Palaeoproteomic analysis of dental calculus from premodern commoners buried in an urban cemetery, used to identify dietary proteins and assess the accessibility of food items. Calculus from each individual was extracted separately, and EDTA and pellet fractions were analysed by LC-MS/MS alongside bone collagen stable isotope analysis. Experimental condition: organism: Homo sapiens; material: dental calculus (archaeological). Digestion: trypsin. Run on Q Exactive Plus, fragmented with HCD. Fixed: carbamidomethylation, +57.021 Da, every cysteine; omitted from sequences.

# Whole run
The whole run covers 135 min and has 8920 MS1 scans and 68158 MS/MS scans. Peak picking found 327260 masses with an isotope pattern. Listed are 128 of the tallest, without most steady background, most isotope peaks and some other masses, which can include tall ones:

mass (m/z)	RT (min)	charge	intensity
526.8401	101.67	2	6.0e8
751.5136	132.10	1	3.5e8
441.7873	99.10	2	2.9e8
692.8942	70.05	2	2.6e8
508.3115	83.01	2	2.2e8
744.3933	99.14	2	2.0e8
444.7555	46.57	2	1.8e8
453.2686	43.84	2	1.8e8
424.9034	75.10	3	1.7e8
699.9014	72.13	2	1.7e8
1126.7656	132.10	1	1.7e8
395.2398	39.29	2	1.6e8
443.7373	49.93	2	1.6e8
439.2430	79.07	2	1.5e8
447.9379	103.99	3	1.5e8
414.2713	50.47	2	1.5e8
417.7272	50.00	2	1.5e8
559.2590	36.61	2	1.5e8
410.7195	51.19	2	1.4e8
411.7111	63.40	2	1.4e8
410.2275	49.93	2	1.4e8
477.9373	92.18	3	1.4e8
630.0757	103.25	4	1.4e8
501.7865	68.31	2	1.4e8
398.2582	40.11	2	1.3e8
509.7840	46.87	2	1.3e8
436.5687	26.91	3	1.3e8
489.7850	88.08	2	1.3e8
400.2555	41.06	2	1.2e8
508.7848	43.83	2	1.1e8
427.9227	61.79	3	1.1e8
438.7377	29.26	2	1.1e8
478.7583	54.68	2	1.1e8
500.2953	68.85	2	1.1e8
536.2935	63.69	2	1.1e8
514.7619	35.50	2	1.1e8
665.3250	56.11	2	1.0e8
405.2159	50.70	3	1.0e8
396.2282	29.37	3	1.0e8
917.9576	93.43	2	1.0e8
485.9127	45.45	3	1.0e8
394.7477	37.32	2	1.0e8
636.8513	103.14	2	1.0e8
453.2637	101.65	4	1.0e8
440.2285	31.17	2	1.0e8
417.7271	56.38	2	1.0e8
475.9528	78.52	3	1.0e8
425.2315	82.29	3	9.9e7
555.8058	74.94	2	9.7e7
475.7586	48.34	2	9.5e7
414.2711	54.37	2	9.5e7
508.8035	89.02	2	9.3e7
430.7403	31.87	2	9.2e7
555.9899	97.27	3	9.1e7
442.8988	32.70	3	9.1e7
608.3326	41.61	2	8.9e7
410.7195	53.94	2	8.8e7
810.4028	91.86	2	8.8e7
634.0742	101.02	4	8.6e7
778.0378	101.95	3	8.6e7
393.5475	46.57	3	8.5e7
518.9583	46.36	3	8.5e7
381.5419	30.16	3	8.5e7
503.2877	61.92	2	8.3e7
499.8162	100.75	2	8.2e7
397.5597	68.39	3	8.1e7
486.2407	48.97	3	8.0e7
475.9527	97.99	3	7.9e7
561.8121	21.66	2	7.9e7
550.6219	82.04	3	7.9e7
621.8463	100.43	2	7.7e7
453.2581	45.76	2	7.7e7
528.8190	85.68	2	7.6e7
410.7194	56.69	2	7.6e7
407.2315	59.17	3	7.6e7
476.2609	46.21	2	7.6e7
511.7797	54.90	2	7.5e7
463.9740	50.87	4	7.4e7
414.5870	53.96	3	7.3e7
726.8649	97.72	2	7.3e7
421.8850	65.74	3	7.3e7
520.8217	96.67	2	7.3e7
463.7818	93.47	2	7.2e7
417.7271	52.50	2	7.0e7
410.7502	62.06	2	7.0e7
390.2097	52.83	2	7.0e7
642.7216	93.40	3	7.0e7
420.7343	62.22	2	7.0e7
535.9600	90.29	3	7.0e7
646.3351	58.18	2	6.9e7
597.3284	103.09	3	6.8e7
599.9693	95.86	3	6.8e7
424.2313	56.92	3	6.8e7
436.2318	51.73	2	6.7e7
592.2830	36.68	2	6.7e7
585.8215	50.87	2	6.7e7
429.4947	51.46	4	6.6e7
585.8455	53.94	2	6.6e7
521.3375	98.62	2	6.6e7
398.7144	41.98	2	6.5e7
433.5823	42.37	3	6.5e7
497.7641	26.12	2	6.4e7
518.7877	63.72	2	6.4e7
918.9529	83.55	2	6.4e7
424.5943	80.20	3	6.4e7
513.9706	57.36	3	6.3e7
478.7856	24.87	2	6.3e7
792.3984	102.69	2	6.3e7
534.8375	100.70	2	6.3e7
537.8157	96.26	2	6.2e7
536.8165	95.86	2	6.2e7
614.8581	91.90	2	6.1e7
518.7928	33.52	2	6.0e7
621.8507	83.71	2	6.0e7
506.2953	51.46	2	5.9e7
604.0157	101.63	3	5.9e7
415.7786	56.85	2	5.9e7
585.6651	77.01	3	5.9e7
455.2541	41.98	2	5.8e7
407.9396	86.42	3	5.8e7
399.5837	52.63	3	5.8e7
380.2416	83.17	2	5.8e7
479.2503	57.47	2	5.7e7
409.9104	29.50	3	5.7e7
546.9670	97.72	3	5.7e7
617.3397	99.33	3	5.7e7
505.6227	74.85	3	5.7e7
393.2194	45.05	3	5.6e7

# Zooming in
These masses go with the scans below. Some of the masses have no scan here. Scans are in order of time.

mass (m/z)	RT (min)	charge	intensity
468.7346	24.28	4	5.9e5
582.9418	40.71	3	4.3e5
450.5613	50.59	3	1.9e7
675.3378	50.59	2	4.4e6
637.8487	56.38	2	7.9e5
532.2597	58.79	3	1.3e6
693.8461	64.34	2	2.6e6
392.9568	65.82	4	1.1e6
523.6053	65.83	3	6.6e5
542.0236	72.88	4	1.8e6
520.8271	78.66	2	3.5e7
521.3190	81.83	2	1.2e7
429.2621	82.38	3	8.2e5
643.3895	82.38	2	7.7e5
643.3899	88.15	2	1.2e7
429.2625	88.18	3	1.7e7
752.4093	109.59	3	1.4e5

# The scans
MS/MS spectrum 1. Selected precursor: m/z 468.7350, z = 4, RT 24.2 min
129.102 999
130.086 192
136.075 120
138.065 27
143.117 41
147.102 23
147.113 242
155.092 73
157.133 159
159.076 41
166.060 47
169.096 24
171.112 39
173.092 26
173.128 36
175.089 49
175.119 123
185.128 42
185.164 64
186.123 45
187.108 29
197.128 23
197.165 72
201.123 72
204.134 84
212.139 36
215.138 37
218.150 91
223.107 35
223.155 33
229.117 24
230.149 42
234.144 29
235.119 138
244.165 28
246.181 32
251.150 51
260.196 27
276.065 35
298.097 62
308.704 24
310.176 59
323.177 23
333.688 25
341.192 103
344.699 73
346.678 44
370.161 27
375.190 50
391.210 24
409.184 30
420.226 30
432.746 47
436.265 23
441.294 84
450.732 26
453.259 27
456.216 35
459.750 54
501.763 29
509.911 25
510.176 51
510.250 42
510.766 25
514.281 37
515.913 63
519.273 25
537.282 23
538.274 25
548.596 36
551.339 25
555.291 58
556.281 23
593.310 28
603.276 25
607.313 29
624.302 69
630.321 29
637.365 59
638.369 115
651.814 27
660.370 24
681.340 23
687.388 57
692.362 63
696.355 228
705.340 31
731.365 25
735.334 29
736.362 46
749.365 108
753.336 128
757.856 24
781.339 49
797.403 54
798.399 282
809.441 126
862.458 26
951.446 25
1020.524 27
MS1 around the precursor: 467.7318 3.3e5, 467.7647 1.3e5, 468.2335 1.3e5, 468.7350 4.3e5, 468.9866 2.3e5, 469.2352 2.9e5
Assigned peaks: 147.113 = y1+ +K, 204.134 = y2+ +G, 341.192 = y3+ +H, 456.216 = y4+ +D, 555.291 = y5+ +V, 346.678 = y6++ +H, 749.365 = y7+ +G, 375.190 = y7++, 862.458 = y8+ +I, 1020.524 = y10+ +GT, 510.766 = y10++, 515.913 = y14+++, 230.149 = b2+ +TK, 624.302 = b5+ +PHC, 370.161 = b6++ +N(deam), 129.102 = y1-H2O+, 130.086 = y1-NH3+, 186.123 = y2-H2O+, 187.108 = y2-NH3+, 537.282 = y5-H2O+, 731.365 = y7-H2O+, 501.763 = y10-H2O++, 212.139 = b2-H2O+, 310.176 = b3-NH3+, 757.856 = b14-NH3++, 409.184 = internal-GHVD, 510.176 = internal-PHCN(deam)
Candidate: TKPHCN(deam)IGTIGHVDHGK 95%

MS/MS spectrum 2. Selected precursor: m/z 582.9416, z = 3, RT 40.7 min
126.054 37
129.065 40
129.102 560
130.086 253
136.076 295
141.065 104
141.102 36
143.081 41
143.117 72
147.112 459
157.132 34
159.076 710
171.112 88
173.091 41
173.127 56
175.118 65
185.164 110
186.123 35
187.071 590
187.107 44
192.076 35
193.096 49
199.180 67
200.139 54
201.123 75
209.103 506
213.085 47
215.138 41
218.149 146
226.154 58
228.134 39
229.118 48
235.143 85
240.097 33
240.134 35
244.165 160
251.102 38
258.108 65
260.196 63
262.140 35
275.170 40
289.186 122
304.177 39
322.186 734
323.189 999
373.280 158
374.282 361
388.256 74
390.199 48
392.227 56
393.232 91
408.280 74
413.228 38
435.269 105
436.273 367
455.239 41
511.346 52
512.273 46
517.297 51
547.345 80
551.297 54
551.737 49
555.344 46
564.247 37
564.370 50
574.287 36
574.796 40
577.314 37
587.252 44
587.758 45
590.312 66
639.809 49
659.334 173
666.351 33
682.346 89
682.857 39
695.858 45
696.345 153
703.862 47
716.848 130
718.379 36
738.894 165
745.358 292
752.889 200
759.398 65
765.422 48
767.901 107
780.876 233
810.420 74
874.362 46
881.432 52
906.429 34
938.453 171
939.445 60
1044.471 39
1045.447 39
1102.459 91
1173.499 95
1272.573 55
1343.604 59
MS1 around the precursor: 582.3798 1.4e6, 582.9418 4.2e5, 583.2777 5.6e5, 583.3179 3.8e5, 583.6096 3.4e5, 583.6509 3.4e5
Assigned peaks: 147.112 = y1+ +K, 218.149 = y2+ +A, 289.186 = y3+ +A, 388.256 = y4+ +V, 517.297 = y5+ +E, 551.297 = y10++, 659.334 = y12++ +SQ(deam), 716.848 = y13++ +D, 745.358 = y14++ +G, 780.876 = y15++ +A, 187.071 = b2+ +DA, 258.108 = b3+ +A, 129.102 = y1-H2O+, 130.086 = y1-NH3+, 200.139 = y2-H2O+, 201.123 = y2-NH3+, 240.097 = b3-H2O+, 159.076 = a2+
Candidate: DAAGDSQ(deam)REEAVEVAAK 95%

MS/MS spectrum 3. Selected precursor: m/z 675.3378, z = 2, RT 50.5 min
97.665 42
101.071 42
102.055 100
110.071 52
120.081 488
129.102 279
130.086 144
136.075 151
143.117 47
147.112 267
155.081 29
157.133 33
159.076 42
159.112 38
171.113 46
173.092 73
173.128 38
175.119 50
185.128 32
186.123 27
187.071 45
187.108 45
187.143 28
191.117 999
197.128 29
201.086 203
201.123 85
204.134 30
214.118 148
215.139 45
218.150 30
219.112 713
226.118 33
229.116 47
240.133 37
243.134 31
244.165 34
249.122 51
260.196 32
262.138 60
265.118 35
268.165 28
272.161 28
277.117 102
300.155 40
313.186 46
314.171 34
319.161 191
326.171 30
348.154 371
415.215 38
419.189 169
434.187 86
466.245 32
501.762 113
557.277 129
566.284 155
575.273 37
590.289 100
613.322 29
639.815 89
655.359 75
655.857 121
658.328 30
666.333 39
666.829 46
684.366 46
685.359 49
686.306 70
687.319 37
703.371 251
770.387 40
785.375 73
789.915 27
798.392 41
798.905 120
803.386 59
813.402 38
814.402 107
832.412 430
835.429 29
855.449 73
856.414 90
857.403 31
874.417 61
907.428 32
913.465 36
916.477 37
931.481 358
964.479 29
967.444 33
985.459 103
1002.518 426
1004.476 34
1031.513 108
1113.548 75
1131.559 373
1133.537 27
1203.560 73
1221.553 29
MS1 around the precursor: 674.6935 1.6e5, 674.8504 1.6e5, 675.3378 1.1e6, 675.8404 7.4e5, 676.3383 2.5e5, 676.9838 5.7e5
Assigned peaks: 147.112 = y1+ +K, 262.138 = y2+ +D, 319.161 = y3+ +G, 434.187 = y4+ +D, 590.289 = y5+ +R, 703.371 = y6+ +L, 832.412 = y7+ +E, 931.481 = y8+ +V, 466.245 = y8++, 1002.518 = y9+ +A, 501.762 = y9++, 1131.559 = y10+ +E, 566.284 = y10++, 639.815 = y11++ +F, 219.112 = b2+ +AF, 348.154 = b3+ +E, 419.189 = b4+ +A, 916.477 = b8+, 1031.513 = b9+ +D, 1203.560 = b11+ +GD, 129.102 = y1-H2O+, 130.086 = y1-NH3+, 685.359 = y6-H2O+, 814.402 = y7-H2O+, 913.465 = y8-H2O+, 1113.548 = y10-H2O+, 557.277 = y10-H2O++, 191.117 = a2+, 666.333 = precursor-H2O++, 666.829 = precursor-NH3++, 143.117 = internal-AV-CO, 171.113 = internal-AV, 173.092 = internal-EA-CO, 201.086 = internal-EA, 201.123 = internal-VE-CO, 215.139 = internal-EL-CO, 229.116 = internal-VE, 243.134 = internal-EL, 249.122 = internal-FE-CO, 277.117 = internal-FE, 300.155 = internal-EAV, 102.055 = immonium E, 120.081 = immonium F
Candidate: AFEAVELRDGDK 99%

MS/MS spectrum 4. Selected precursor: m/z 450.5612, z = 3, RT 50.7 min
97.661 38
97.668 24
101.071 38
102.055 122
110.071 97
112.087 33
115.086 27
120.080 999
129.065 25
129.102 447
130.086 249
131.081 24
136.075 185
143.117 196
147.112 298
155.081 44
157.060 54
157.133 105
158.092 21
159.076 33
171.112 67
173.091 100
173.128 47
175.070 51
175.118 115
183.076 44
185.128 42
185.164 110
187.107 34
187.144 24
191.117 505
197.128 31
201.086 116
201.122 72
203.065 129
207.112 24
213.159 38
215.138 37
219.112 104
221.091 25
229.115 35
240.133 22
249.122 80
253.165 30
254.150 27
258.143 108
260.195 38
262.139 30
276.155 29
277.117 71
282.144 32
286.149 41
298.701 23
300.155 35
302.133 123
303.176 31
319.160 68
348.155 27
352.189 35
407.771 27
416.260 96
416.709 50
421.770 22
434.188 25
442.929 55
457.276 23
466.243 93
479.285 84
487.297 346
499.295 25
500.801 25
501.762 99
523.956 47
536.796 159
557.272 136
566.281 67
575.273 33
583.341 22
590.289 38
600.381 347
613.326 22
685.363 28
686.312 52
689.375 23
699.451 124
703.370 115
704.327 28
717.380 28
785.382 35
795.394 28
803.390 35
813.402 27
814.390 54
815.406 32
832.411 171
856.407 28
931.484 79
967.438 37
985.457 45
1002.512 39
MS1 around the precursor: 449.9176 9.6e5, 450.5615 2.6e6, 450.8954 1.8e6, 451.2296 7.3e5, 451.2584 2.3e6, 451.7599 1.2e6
The same neutral mass as scan 3, at another charge and at about the same time. Shared peaks include scan 3's y5+, y6+, y7+, y8+, y8++, y9+, y9++ and y10++.
Assigned peaks: 147.112 = y1+ +K, 262.139 = y2+ +D, 319.160 = y3+ +G, 434.188 = y4+ +D, 590.289 = y5+ +R, 703.370 = y6+ +L, 352.189 = y6++, 832.411 = y7+ +E, 416.709 = y7++, 931.484 = y8+ +V, 466.243 = y8++, 1002.512 = y9+ +A, 501.762 = y9++, 566.281 = y10++ +E, 219.112 = b2+ +AF, 348.155 = b3+ +E, 129.102 = y1-H2O+, 130.086 = y1-NH3+, 302.133 = y3-NH3+, 685.363 = y6-H2O+, 557.272 = y10-H2O++, 191.117 = a2+, 143.117 = internal-AV-CO, 171.112 = internal-AV, 173.091 = internal-EA-CO, 183.076 = internal-EA-H2O, 201.086 = internal-EA, 201.122 = internal-VE-CO, 229.115 = internal-VE, 249.122 = internal-FE-CO, 277.117 = internal-FE, 282.144 = internal-EAV-H2O, 300.155 = internal-EAV, 102.055 = immonium E, 112.087 = immonium R-NH3, 120.080 = immonium F
Candidate: AFEAVELRDGDK 99%

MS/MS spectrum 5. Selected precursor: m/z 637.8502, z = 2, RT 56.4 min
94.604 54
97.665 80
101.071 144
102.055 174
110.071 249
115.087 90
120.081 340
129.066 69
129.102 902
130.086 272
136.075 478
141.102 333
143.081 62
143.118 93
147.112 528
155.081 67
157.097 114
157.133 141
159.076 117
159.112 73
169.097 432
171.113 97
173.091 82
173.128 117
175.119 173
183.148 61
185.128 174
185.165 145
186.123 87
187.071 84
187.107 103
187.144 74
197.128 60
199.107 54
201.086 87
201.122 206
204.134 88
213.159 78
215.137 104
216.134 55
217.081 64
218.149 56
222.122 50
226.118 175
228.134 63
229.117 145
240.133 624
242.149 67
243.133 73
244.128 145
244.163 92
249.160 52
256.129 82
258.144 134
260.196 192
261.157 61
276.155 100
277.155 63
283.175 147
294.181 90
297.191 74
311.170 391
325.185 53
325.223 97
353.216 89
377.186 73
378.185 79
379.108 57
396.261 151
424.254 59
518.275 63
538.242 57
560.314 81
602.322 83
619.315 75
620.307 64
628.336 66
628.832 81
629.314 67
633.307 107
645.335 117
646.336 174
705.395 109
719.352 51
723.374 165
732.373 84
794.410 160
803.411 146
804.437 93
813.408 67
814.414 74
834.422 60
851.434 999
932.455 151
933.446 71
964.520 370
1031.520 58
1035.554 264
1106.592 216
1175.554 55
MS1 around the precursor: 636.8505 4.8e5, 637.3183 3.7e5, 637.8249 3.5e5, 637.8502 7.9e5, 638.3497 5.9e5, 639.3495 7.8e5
Assigned peaks: 175.119 = y1+ +R, 560.314 = y5+, 723.374 = y6+ +Y, 794.410 = y7+ +A, 851.434 = y8+ +G, 964.520 = y9+ +I, 1035.554 = y10+ +A, 518.275 = y10++, 1106.592 = y11+ +A, 602.322 = y12++ +P, 169.097 = b2+ +AP, 240.133 = b3+ +A, 311.170 = b4+ +A, 424.254 = b5+ +I, 222.122 = b3-H2O+, 141.102 = a2+, 283.175 = a4+, 396.261 = a5+, 628.832 = precursor-H2O++, 242.149 = internal-AIG, 353.216 = internal-PAAI, 101.071 = immonium Q, 136.075 = immonium Y
Candidate: APAAIGAYSQAVR 90%

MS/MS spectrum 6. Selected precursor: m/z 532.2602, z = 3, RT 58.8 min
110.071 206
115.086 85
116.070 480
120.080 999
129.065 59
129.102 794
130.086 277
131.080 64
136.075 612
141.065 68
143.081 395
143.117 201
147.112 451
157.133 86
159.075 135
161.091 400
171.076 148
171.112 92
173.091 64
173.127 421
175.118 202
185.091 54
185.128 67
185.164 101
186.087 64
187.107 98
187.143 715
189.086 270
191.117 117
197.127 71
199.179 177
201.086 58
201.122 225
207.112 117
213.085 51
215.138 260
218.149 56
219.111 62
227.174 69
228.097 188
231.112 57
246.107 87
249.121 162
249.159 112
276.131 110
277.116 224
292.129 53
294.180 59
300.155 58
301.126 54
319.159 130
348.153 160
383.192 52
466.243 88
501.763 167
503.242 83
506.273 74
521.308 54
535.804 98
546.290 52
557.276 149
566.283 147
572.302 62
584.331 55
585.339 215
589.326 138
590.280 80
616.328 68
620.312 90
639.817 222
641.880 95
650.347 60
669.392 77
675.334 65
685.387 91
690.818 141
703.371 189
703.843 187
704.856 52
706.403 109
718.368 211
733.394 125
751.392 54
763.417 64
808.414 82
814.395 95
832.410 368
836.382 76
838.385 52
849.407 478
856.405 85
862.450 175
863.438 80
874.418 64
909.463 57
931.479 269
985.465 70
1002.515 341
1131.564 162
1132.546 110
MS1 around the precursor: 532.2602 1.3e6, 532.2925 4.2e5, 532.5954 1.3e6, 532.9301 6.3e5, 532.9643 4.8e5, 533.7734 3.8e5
Compared with scan 4, this peptide measures about 245.10 Da heavier. Recurring here: scan 4's y5+, y6+, y7+, y8+, y8++, y9+, y9++ and y10++.
Assigned peaks: 147.112 = y1+ +K, 319.159 = y3+ +GD, 590.280 = y5+ +RD, 703.371 = y6+ +L, 832.410 = y7+ +E, 931.479 = y8+ +V, 466.243 = y8++, 1002.515 = y9+ +A, 501.763 = y9++, 1131.564 = y10+ +E, 566.283 = y10++, 639.817 = y11++ +F, 675.334 = y12++ +A, 703.843 = y13++ +G, 189.086 = b2+ +ST, 246.107 = b3+ +G, 129.102 = y1-H2O+, 130.086 = y1-NH3+, 814.395 = y7-H2O+, 557.276 = y10-H2O++, 171.076 = b2-H2O+, 228.097 = b3-H2O+, 161.091 = a2+, 276.131 = internal-GAF, 300.155 = internal-EAV, 348.153 = internal-AFE, 120.080 = immonium F
Candidate: STGAFEAVELRDGDK 99%

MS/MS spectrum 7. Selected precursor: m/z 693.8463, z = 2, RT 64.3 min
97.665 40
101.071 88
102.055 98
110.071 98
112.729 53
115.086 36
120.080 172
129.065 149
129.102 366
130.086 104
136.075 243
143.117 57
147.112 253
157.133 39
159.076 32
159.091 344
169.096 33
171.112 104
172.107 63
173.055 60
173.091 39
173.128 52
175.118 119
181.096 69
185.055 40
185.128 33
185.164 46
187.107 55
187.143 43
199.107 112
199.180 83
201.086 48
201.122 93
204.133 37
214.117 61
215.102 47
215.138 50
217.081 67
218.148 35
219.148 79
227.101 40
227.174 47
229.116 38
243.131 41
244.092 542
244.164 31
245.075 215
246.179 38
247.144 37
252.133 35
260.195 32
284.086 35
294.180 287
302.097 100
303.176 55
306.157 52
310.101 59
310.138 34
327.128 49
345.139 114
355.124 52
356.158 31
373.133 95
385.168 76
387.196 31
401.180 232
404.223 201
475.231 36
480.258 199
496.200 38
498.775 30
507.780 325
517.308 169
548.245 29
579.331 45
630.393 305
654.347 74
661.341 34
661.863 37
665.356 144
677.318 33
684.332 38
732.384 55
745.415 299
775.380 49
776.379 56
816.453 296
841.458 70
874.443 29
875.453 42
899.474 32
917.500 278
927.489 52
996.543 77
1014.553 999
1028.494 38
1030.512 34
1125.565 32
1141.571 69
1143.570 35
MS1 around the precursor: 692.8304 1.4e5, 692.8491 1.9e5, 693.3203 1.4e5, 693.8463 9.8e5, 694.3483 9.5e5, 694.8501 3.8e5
Assigned peaks: 175.118 = y1+ +R, 303.176 = y2+ +Q, 404.223 = y3+ +T, 517.308 = y4+ +L, 630.393 = y5+ +L, 745.415 = y6+ +D, 816.453 = y7+ +A, 917.500 = y8+ +T, 1014.553 = y9+ +P, 507.780 = y9++, 129.065 = b2+ +AG, 244.092 = b3+ +D, 373.133 = b4+ +E, 387.196 = y3-NH3+, 996.543 = y9-H2O+, 498.775 = y9-H2O++, 355.124 = b4-H2O+, 101.071 = a2+, 345.139 = a4+, 284.086 = internal-GDE-H2O, 302.097 = internal-GDE, 385.168 = internal-PTAD, 102.055 = immonium E
Candidate: AGDEPTADLLTQR 99%

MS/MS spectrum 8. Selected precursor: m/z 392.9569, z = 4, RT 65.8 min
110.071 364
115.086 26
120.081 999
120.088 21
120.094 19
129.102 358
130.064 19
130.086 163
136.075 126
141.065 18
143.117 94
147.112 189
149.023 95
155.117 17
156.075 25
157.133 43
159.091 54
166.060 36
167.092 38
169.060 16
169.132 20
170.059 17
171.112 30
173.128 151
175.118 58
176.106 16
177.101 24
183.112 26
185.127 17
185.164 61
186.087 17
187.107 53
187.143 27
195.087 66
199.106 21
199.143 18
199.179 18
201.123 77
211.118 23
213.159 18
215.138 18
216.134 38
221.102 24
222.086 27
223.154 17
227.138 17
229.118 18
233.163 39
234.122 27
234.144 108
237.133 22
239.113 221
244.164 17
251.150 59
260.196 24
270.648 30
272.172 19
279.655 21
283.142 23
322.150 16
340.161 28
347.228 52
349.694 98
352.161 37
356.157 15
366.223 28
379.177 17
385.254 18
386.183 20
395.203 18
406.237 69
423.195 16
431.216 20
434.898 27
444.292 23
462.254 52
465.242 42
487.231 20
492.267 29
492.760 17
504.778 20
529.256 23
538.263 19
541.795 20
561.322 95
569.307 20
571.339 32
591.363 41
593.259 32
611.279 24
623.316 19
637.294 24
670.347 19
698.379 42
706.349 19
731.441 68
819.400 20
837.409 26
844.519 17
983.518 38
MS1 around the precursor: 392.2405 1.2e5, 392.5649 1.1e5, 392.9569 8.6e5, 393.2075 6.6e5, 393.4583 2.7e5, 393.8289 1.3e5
Assigned peaks: 147.112 = y1+ +K, 234.144 = y2+ +S, 347.228 = y3+ +L, 462.254 = y4+ +D, 561.322 = y5+ +V, 698.379 = y6+ +H, 349.694 = y6++, 406.237 = y7++ +L, 983.518 = y9+ +GD, 492.267 = y9++, 541.795 = y10++ +V, 386.183 = b3+ +FTH, 487.231 = b4+ +T, 129.102 = y1-H2O+, 130.086 = y1-NH3+, 216.134 = y2-H2O+, 173.128 = internal-TV-CO, 183.112 = internal-TV-H2O, 201.123 = internal-TV, 211.118 = internal-TH-CO, 221.102 = internal-TH-H2O, 223.154 = internal-LH-CO, 229.118 = internal-DL, 237.133 = internal-HV, 239.113 = internal-TH, 251.150 = internal-LH, 322.150 = internal-THT-H2O, 340.161 = internal-THT, 352.161 = internal-HVD, 395.203 = internal-HTVG, 423.195 = internal-GDLH, 465.242 = internal-DLHV, 110.071 = immonium H, 120.081 = immonium F
Candidate: FTHTVGDLHVDLSK 99%

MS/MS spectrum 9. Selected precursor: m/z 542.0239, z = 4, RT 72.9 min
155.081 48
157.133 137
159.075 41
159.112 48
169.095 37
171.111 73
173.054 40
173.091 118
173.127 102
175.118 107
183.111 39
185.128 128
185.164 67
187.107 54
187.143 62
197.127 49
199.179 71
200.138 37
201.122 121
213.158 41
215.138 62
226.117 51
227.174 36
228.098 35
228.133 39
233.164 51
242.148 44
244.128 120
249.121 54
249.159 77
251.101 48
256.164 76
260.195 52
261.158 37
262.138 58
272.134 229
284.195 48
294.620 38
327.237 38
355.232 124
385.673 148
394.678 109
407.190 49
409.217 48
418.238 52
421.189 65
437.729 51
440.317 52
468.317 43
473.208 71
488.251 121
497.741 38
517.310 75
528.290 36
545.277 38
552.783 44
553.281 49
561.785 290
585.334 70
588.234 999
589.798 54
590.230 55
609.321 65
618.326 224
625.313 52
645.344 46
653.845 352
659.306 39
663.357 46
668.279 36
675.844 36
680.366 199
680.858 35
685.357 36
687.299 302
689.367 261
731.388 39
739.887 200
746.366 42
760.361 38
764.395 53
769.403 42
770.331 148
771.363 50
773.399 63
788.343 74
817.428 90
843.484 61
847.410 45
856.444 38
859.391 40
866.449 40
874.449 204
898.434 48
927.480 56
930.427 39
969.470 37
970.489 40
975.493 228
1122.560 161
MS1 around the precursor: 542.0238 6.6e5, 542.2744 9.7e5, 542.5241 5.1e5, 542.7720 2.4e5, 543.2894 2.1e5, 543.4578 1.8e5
Assigned peaks: 262.138 = y2+ +DK, 418.238 = y3+ +R, 517.310 = y4+ +V, 680.366 = y5+ +Y, 817.428 = y6+ +H, 409.217 = y6++, 874.449 = y7+ +G, 437.729 = y7++, 975.493 = y8+ +T, 488.251 = y8++, 1122.560 = y9+ +F, 561.785 = y9++, 618.326 = y10++ +L, 653.845 = y11++ +A, 689.367 = y12++ +A, 739.887 = y13++ +T, 272.134 = b2+ +RN(deam), 473.208 = b5+ +GSG, 588.234 = b6+ +D, 294.620 = b6++, 687.299 = b7+ +V, 788.343 = b8+ +T, 394.678 = b8++, 859.391 = b9+ +A, 930.427 = b10+ +A, 244.128 = y2-H2O+, 856.444 = y7-H2O+, 552.783 = y9-H2O++, 609.321 = y10-H2O++, 770.331 = b8-H2O+, 385.673 = b8-H2O++, 421.189 = b9-H2O++, 659.306 = a7+, 155.081 = internal-TA-H2O, 157.133 = internal-AL-CO, 159.075 = internal-TG, 173.054 = internal-N(deam)G, 173.091 = internal-TA, 173.127 = internal-VT-CO, 183.111 = internal-VT-H2O, 185.128 = internal-AL, 201.122 = internal-VT, 233.164 = internal-LF-CO, 249.121 = internal-FT, 256.164 = internal-AAL, 261.158 = internal-LF, 553.281 = y9-H2O++ 13C
Candidate: RN(deam)GSGDVTAALFTGHYVRDK 98%

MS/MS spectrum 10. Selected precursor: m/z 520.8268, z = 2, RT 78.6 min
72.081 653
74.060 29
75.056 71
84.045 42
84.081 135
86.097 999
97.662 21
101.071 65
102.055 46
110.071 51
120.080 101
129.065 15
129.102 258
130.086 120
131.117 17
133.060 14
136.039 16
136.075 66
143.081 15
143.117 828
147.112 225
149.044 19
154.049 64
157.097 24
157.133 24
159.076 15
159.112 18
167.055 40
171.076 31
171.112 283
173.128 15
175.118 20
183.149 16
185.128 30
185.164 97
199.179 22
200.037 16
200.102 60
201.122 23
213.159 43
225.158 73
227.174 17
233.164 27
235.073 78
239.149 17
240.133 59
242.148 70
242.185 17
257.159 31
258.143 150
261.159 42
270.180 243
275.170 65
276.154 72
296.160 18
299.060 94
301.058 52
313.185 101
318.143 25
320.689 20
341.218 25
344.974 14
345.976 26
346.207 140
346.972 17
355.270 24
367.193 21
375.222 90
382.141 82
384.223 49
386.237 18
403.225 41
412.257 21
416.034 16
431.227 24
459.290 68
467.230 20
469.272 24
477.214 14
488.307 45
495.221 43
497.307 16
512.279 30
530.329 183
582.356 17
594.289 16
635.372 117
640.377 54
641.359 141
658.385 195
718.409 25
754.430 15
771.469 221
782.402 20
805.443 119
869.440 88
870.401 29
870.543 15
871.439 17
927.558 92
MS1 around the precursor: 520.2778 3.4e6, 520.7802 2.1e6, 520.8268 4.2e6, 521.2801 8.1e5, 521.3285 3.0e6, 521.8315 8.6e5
Assigned peaks: 147.112 = y1+ +K, 275.170 = y2+ +Q, 346.207 = y3+ +A, 459.290 = y4+ +L, 530.329 = y5+ +A, 658.385 = y6+ +Q, 771.469 = y7+ +I, 386.237 = y7++, 870.543 = y8+ +V, 927.558 = y9+ +G, 171.112 = b2+ +LG, 270.180 = b3+ +V, 582.356 = b6+ +IQA, 129.102 = y1-H2O+, 130.086 = y1-NH3+, 257.159 = y2-H2O+, 258.143 = y2-NH3+, 641.359 = y6-NH3+, 143.117 = a2+, 242.185 = a3+, 157.097 = internal-GV, 157.133 = internal-AL-CO, 185.128 = internal-AL, 185.164 = internal-VI-CO, 200.102 = internal-QA, 213.159 = internal-VI, 242.148 = internal-IQ, 313.185 = internal-IQA, 341.218 = internal-VIQ, 384.223 = internal-QALA, 412.257 = internal-VIQA, 72.081 = immonium V, 84.045 = immonium Q-NH3, 84.081 = immonium K-NH3, 86.097 = immonium L/I, 101.071 = immonium Q
Candidate: LGVIQALAQK 99%

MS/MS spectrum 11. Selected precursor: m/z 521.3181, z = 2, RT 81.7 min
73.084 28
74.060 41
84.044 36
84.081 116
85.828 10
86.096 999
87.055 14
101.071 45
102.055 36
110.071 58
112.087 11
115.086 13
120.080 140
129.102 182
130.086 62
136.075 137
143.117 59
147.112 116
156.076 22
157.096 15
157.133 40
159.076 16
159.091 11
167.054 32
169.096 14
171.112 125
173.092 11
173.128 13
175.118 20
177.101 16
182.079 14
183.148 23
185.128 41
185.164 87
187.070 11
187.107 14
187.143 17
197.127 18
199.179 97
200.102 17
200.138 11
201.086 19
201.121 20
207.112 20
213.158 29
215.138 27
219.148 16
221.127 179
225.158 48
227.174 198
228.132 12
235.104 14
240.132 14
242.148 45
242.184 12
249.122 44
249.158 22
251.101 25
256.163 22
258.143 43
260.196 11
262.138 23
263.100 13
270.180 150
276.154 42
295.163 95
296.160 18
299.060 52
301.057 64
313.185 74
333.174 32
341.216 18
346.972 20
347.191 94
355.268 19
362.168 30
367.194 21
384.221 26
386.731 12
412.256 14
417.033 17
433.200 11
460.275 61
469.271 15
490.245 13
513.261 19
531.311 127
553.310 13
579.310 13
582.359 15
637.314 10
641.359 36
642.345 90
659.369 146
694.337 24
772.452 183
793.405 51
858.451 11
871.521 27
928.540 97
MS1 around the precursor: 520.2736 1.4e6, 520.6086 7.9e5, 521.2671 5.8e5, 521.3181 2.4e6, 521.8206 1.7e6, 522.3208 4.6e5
Compared with scan 10, this peptide measures about 0.98 Da heavier. Recurring here: that scan's b2+, b3+, b6+ and y1+. Shifted by that mass: that scan's y2+ to 276.154, y3+ to 347.191, y4+ to 460.275, y5+ to 531.311, y6+ to 659.369.
Assigned peaks: 147.112 = y1+ +K, 276.154 = y2+ +Q(deam), 347.191 = y3+ +A, 460.275 = y4+ +L, 531.311 = y5+ +A, 659.369 = y6+ +Q, 772.452 = y7+ +I, 386.731 = y7++, 871.521 = y8+ +V, 928.540 = y9+ +G, 171.112 = b2+ +LG, 270.180 = b3+ +V, 582.359 = b6+ +IQA, 129.102 = y1-H2O+, 130.086 = y1-NH3+, 258.143 = y2-H2O+, 642.345 = y6-NH3+, 143.117 = a2+, 242.184 = a3+, 157.096 = internal-GV, 157.133 = internal-AL-CO, 173.092 = internal-AQ(deam)-CO, 185.128 = internal-AL, 185.164 = internal-VI-CO, 200.102 = internal-QA, 201.086 = internal-AQ(deam), 213.158 = internal-VI, 242.148 = internal-IQ, 256.163 = internal-ALA, 313.185 = internal-IQA, 341.216 = internal-VIQ, 384.221 = internal-QALA, 412.256 = internal-VIQA, 84.044 = immonium Q-NH3, 84.081 = immonium K-NH3, 86.096 = immonium L/I, 101.071 = immonium Q
Candidate: LGVIQALAQ(deam)K 99%

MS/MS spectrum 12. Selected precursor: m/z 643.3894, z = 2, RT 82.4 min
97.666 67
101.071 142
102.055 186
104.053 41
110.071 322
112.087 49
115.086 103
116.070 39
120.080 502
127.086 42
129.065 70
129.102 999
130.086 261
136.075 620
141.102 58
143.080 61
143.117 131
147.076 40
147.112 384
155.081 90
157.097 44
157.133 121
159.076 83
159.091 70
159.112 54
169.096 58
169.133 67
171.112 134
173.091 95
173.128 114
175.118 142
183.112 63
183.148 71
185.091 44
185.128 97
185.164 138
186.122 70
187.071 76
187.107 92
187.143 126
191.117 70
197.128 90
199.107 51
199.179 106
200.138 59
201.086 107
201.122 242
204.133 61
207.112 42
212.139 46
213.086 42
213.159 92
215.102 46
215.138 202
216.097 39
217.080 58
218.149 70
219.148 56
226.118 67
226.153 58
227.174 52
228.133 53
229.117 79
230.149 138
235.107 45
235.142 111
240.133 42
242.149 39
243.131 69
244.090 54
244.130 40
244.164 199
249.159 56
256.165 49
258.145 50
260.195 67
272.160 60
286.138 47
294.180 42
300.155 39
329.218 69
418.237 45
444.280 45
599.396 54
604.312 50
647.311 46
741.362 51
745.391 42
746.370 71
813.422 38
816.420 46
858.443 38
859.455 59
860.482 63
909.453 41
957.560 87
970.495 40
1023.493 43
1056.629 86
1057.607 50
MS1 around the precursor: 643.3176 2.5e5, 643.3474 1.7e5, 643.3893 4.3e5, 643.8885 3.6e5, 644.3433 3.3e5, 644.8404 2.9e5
Assigned peaks: 147.112 = y1+ +K, 244.164 = y2+ +P, 444.280 = y4+ +SL, 957.560 = y9+, 1056.629 = y10+ +V, 230.149 = b2+ +TK, 329.218 = b3+ +V, 129.102 = y1-H2O+, 130.086 = y1-NH3+, 226.153 = y2-H2O+, 212.139 = b2-H2O+, 102.055 = immonium E
Candidate: TKVSALLESLPK 90%

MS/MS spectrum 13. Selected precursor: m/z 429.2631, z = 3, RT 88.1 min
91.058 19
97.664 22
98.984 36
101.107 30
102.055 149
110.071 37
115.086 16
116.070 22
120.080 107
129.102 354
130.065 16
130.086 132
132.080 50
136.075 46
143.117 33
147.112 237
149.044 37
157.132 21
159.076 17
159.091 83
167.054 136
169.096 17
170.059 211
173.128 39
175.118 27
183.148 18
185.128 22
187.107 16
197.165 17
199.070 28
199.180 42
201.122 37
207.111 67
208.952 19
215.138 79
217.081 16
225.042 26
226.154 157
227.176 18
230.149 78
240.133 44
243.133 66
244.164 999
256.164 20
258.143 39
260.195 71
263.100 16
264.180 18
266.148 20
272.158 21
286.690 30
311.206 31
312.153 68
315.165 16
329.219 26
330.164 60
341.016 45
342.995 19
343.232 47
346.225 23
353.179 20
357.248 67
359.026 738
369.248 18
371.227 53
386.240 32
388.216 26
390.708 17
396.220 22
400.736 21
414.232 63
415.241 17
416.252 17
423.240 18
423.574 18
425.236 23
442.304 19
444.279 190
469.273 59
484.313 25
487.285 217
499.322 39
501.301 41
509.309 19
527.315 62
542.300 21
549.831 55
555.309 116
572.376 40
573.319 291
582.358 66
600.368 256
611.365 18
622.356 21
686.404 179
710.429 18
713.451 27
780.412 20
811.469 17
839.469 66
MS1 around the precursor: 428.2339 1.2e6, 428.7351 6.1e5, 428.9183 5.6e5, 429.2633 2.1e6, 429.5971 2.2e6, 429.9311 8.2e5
The same neutral mass as scan 12, at another charge, but 6 min later. Shared peaks include that scan's b2+, b3+, y1+, y2+ and y4+.
Assigned peaks: 147.112 = y1+ +K, 244.164 = y2+ +P, 357.248 = y3+ +L, 444.279 = y4+ +S, 573.319 = y5+ +E, 686.404 = y6+ +L, 230.149 = b2+ +TK, 329.219 = b3+ +V, 416.252 = b4+ +S, 487.285 = b5+ +A, 600.368 = b6+ +L, 713.451 = b7+ +L, 129.102 = y1-H2O+, 130.086 = y1-NH3+, 226.154 = y2-H2O+, 555.309 = y5-H2O+, 311.206 = b3-H2O+, 469.273 = b5-H2O+, 582.358 = b6-H2O+, 572.376 = a6+, 157.132 = internal-AL-CO, 159.076 = internal-SA, 169.096 = internal-VS-H2O, 173.128 = internal-SL-CO, 185.128 = internal-AL, 187.107 = internal-VS, 199.070 = internal-ES-H2O, 199.180 = internal-LL-CO, 201.122 = internal-SL, 215.138 = internal-LE-CO, 217.081 = internal-ES, 227.176 = internal-LL, 240.133 = internal-VSA-H2O, 243.133 = internal-LE, 258.143 = internal-VSA, 272.158 = internal-SAL, 312.153 = internal-LES-H2O, 330.164 = internal-LES, 371.227 = internal-VSAL, 386.240 = internal-KVSA, 101.107 = immonium K, 102.055 = immonium E
Candidate: TKVSALLESLPK 99%

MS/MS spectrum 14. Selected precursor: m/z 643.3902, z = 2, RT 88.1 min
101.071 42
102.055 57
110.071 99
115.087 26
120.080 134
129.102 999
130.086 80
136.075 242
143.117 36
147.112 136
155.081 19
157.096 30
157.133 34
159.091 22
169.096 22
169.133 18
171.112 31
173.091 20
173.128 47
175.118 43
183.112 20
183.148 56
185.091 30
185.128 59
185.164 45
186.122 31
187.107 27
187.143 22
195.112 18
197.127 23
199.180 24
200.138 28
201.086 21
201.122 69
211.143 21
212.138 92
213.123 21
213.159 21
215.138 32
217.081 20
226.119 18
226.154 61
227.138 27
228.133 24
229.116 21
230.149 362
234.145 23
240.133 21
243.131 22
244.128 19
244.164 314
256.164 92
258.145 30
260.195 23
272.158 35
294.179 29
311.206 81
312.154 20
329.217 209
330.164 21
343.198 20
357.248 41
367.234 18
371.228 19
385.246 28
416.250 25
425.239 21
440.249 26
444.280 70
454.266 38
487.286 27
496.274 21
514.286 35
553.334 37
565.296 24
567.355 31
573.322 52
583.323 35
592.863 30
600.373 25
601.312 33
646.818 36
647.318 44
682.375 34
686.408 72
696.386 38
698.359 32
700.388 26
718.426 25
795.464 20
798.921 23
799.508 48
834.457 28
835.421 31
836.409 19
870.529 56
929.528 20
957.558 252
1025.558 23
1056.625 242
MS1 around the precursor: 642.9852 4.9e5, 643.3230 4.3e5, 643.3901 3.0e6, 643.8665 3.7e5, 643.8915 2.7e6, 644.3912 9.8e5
Same precursor as scan 12, but 6 min later. The peaks in common include scan 12's b2+, b3+, y1+, y2+, y4+, y9+ and y10+.
Assigned peaks: 147.112 = y1+ +K, 244.164 = y2+ +P, 357.248 = y3+ +L, 444.280 = y4+ +S, 573.322 = y5+ +E, 686.408 = y6+ +L, 870.529 = y8+ +AL, 957.558 = y9+ +S, 1056.625 = y10+ +V, 592.863 = y11++ +K, 230.149 = b2+ +TK, 329.217 = b3+ +V, 416.250 = b4+ +S, 487.286 = b5+ +A, 600.373 = b6+ +L, 929.528 = b9+ +LES, 129.102 = y1-H2O+, 130.086 = y1-NH3+, 226.154 = y2-H2O+, 227.138 = y2-NH3+, 212.138 = b2-H2O+, 213.123 = b2-NH3+, 311.206 = b3-H2O+, 240.133 = internal-VSA-H2O, 258.145 = internal-VSA, 272.158 = internal-SAL, 312.154 = internal-LES-H2O, 330.164 = internal-LES, 371.228 = internal-VSAL, 385.246 = internal-SALL, 102.055 = immonium E
Candidate: TKVSALLESLPK 99%

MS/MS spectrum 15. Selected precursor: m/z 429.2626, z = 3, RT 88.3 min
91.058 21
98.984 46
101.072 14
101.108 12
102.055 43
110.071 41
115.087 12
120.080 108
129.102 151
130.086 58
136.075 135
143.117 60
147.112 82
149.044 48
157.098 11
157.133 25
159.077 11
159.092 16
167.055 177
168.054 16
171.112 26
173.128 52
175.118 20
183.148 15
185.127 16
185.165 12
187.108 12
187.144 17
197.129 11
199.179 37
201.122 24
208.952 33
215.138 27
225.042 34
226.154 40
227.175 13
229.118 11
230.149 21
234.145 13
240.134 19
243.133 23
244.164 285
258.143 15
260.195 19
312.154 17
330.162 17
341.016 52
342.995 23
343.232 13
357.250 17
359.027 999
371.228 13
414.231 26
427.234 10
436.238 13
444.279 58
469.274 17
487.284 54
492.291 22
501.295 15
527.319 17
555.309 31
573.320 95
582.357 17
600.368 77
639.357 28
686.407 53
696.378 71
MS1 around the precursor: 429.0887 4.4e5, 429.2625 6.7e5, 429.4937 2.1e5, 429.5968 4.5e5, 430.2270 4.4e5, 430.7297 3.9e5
The same neutral mass as scan 14, in a different charge state and at about the same time. Shared peaks include scan 14's b5+, b6+, y1+, y2+, y3+, y4+, y5+ and y6+.
Assigned peaks: 147.112 = y1+ +K, 244.164 = y2+ +P, 357.250 = y3+ +L, 444.279 = y4+ +S, 573.320 = y5+ +E, 686.407 = y6+ +L, 230.149 = b2+ +TK, 487.284 = b5+ +VSA, 600.368 = b6+ +L, 129.102 = y1-H2O+, 130.086 = y1-NH3+, 226.154 = y2-H2O+, 555.309 = y5-H2O+, 469.274 = b5-H2O+, 582.357 = b6-H2O+, 240.134 = internal-VSA-H2O, 258.143 = internal-VSA, 312.154 = internal-LES-H2O, 330.162 = internal-LES, 371.228 = internal-VSAL, 101.108 = immonium K, 102.055 = immonium E
Candidate: TKVSALLESLPK 99%

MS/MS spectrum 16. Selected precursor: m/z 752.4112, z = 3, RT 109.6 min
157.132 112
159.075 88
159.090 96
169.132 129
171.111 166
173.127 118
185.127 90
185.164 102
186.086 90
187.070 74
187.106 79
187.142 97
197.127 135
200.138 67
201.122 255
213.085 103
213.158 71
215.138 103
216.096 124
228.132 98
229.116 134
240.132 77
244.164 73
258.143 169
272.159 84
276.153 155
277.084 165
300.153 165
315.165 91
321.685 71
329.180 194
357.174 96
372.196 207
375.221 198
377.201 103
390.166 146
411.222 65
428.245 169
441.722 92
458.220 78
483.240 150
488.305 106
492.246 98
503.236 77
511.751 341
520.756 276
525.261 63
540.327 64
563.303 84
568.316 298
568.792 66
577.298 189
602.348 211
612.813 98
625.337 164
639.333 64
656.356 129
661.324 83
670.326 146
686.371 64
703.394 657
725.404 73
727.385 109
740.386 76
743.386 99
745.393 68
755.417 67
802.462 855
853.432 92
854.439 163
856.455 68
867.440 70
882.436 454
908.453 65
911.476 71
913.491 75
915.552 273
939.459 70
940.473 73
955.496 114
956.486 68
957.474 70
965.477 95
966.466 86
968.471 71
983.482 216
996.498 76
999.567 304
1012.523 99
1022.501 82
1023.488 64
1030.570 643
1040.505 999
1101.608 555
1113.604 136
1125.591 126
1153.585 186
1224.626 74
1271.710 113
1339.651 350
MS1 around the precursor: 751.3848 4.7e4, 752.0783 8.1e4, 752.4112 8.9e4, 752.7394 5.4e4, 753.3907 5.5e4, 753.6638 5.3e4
Assigned peaks: 276.153 = y2+ +EK, 375.221 = y3+ +V, 488.305 = y4+ +L, 602.348 = y5+ +N, 703.394 = y6+ +T, 802.462 = y7+ +V, 915.552 = y8+ +I, 1030.570 = y9+ +D, 1101.608 = y10+ +A, 1271.710 = y12+ +GL, 216.096 = b3+ +SGA, 372.196 = b4+ +R, 568.316 = b6+ +PV, 625.337 = b7+ +G, 377.201 = b8++ +Q, 882.436 = b9+ +E, 441.722 = b9++, 983.482 = b10+ +T, 492.246 = b10++, 1040.505 = b11+ +G, 520.756 = b11++, 1153.585 = b12+ +L, 577.298 = b12++, 1224.626 = b13+ +A, 612.813 = b13++, 1339.651 = b14+ +D, 670.326 = b14++, 258.143 = y2-H2O+, 686.371 = y6-NH3+, 965.477 = b10-H2O+, 483.240 = b10-H2O++, 1022.501 = b11-H2O+, 511.751 = b11-H2O++, 661.324 = b14-H2O++, 854.439 = a9+, 1125.591 = a12+, 157.132 = internal-LA-CO, 159.075 = internal-TG, 169.132 = internal-PV-CO, 171.111 = internal-GL, 173.127 = internal-VT-CO, 185.127 = internal-LA, 185.164 = internal-IV-CO, 186.086 = internal-GQ, 187.070 = internal-AD, 197.127 = internal-PV, 200.138 = internal-NL-CO, 201.122 = internal-VT, 213.158 = internal-IV, 228.132 = internal-NL, 229.116 = internal-DI, 272.159 = internal-TGL, 300.153 = internal-LAD, 315.165 = internal-VTN, 329.180 = internal-TNL, 357.174 = internal-GLAD, 428.245 = internal-IVTN
Candidate: SGARPVGQETGLADIVTNLVEK selected as M+1 99%

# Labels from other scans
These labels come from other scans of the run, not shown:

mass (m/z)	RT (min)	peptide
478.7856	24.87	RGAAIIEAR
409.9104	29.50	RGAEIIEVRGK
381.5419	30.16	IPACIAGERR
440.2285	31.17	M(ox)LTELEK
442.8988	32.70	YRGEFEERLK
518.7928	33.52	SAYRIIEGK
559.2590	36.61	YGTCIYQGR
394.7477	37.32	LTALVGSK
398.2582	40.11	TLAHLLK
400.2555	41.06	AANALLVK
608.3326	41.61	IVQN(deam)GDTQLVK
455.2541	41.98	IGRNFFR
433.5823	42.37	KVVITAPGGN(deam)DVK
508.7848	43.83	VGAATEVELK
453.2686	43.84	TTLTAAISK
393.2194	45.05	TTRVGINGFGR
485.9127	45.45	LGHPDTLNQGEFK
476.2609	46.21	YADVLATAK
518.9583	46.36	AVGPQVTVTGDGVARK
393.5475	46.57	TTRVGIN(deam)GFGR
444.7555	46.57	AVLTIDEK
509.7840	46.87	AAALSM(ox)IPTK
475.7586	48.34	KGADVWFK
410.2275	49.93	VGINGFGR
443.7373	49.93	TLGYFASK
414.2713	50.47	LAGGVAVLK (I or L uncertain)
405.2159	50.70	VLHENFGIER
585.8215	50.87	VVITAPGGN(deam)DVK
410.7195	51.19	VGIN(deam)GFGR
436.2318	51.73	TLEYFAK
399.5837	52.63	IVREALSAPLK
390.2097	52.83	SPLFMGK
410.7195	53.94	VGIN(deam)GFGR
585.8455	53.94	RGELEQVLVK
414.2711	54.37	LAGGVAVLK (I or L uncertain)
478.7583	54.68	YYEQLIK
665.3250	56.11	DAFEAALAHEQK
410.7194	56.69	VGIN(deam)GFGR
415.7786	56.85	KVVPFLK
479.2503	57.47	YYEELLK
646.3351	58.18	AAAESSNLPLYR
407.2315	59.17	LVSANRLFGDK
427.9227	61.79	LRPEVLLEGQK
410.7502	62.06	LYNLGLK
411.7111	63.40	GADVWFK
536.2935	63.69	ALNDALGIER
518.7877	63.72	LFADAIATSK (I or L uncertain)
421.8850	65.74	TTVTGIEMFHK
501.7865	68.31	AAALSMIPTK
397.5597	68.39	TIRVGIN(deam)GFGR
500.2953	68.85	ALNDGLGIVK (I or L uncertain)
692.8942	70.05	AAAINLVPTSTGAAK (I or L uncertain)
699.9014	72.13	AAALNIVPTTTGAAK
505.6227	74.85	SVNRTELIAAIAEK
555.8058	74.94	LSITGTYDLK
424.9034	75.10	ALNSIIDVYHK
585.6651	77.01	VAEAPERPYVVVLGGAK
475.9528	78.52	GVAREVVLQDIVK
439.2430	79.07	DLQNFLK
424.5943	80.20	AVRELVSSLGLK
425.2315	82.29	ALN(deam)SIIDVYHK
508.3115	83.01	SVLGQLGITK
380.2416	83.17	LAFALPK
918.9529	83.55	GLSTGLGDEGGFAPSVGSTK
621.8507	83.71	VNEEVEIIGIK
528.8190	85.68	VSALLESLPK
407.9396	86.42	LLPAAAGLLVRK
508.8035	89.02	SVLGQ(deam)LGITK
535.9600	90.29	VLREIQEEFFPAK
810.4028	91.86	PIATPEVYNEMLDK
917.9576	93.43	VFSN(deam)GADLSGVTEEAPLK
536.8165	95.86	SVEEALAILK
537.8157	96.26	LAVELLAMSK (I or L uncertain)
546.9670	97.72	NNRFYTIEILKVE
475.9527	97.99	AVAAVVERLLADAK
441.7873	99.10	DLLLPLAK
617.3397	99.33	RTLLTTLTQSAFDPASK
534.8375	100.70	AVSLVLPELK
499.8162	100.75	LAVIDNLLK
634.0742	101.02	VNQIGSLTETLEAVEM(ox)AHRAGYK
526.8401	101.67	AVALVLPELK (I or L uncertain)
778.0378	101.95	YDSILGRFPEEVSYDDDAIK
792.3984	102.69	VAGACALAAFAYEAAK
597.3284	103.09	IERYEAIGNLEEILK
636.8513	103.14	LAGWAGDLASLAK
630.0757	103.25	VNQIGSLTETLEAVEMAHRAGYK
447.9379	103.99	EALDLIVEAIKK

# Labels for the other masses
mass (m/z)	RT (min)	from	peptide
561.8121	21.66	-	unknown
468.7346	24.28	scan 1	TKPHCN(deam)IGTIGHVDHGK
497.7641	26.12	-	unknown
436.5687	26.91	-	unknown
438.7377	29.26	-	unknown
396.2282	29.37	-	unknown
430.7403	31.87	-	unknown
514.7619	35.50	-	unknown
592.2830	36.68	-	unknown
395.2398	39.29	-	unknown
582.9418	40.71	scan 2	DAAGDSQ(deam)REEAVEVAAK
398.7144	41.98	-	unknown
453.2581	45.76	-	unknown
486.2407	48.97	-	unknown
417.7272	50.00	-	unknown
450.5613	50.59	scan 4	AFEAVELRDGDK
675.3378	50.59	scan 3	AFEAVELRDGDK
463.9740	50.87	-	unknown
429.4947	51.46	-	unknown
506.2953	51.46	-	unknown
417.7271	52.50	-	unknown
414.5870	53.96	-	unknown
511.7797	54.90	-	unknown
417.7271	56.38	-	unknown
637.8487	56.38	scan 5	APAAIGAYSQAVR
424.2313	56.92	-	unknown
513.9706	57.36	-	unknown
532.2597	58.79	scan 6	STGAFEAVELRDGDK
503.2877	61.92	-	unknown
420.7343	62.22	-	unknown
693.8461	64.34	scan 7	AGDEPTADLLTQR
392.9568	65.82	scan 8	FTHTVGDLHVDLSK
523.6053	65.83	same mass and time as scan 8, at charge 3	FTHTVGDLHVDLSK
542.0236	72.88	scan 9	RN(deam)GSGDVTAALFTGHYVRDK
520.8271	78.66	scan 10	LGVIQALAQK
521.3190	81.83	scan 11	LGVIQALAQ(deam)K
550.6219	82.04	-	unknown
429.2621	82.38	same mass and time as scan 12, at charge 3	TKVSALLESLPK
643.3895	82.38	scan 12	TKVSALLESLPK
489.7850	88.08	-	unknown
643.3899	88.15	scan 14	TKVSALLESLPK
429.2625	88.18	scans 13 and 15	TKVSALLESLPK
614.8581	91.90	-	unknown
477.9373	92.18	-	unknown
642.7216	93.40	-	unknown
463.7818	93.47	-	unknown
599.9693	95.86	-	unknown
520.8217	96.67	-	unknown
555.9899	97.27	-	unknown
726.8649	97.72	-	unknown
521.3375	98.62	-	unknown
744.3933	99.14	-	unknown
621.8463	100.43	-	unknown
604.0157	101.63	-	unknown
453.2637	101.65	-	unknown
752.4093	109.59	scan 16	SGARPVGQETGLADIVTNLVEK selected as M+1
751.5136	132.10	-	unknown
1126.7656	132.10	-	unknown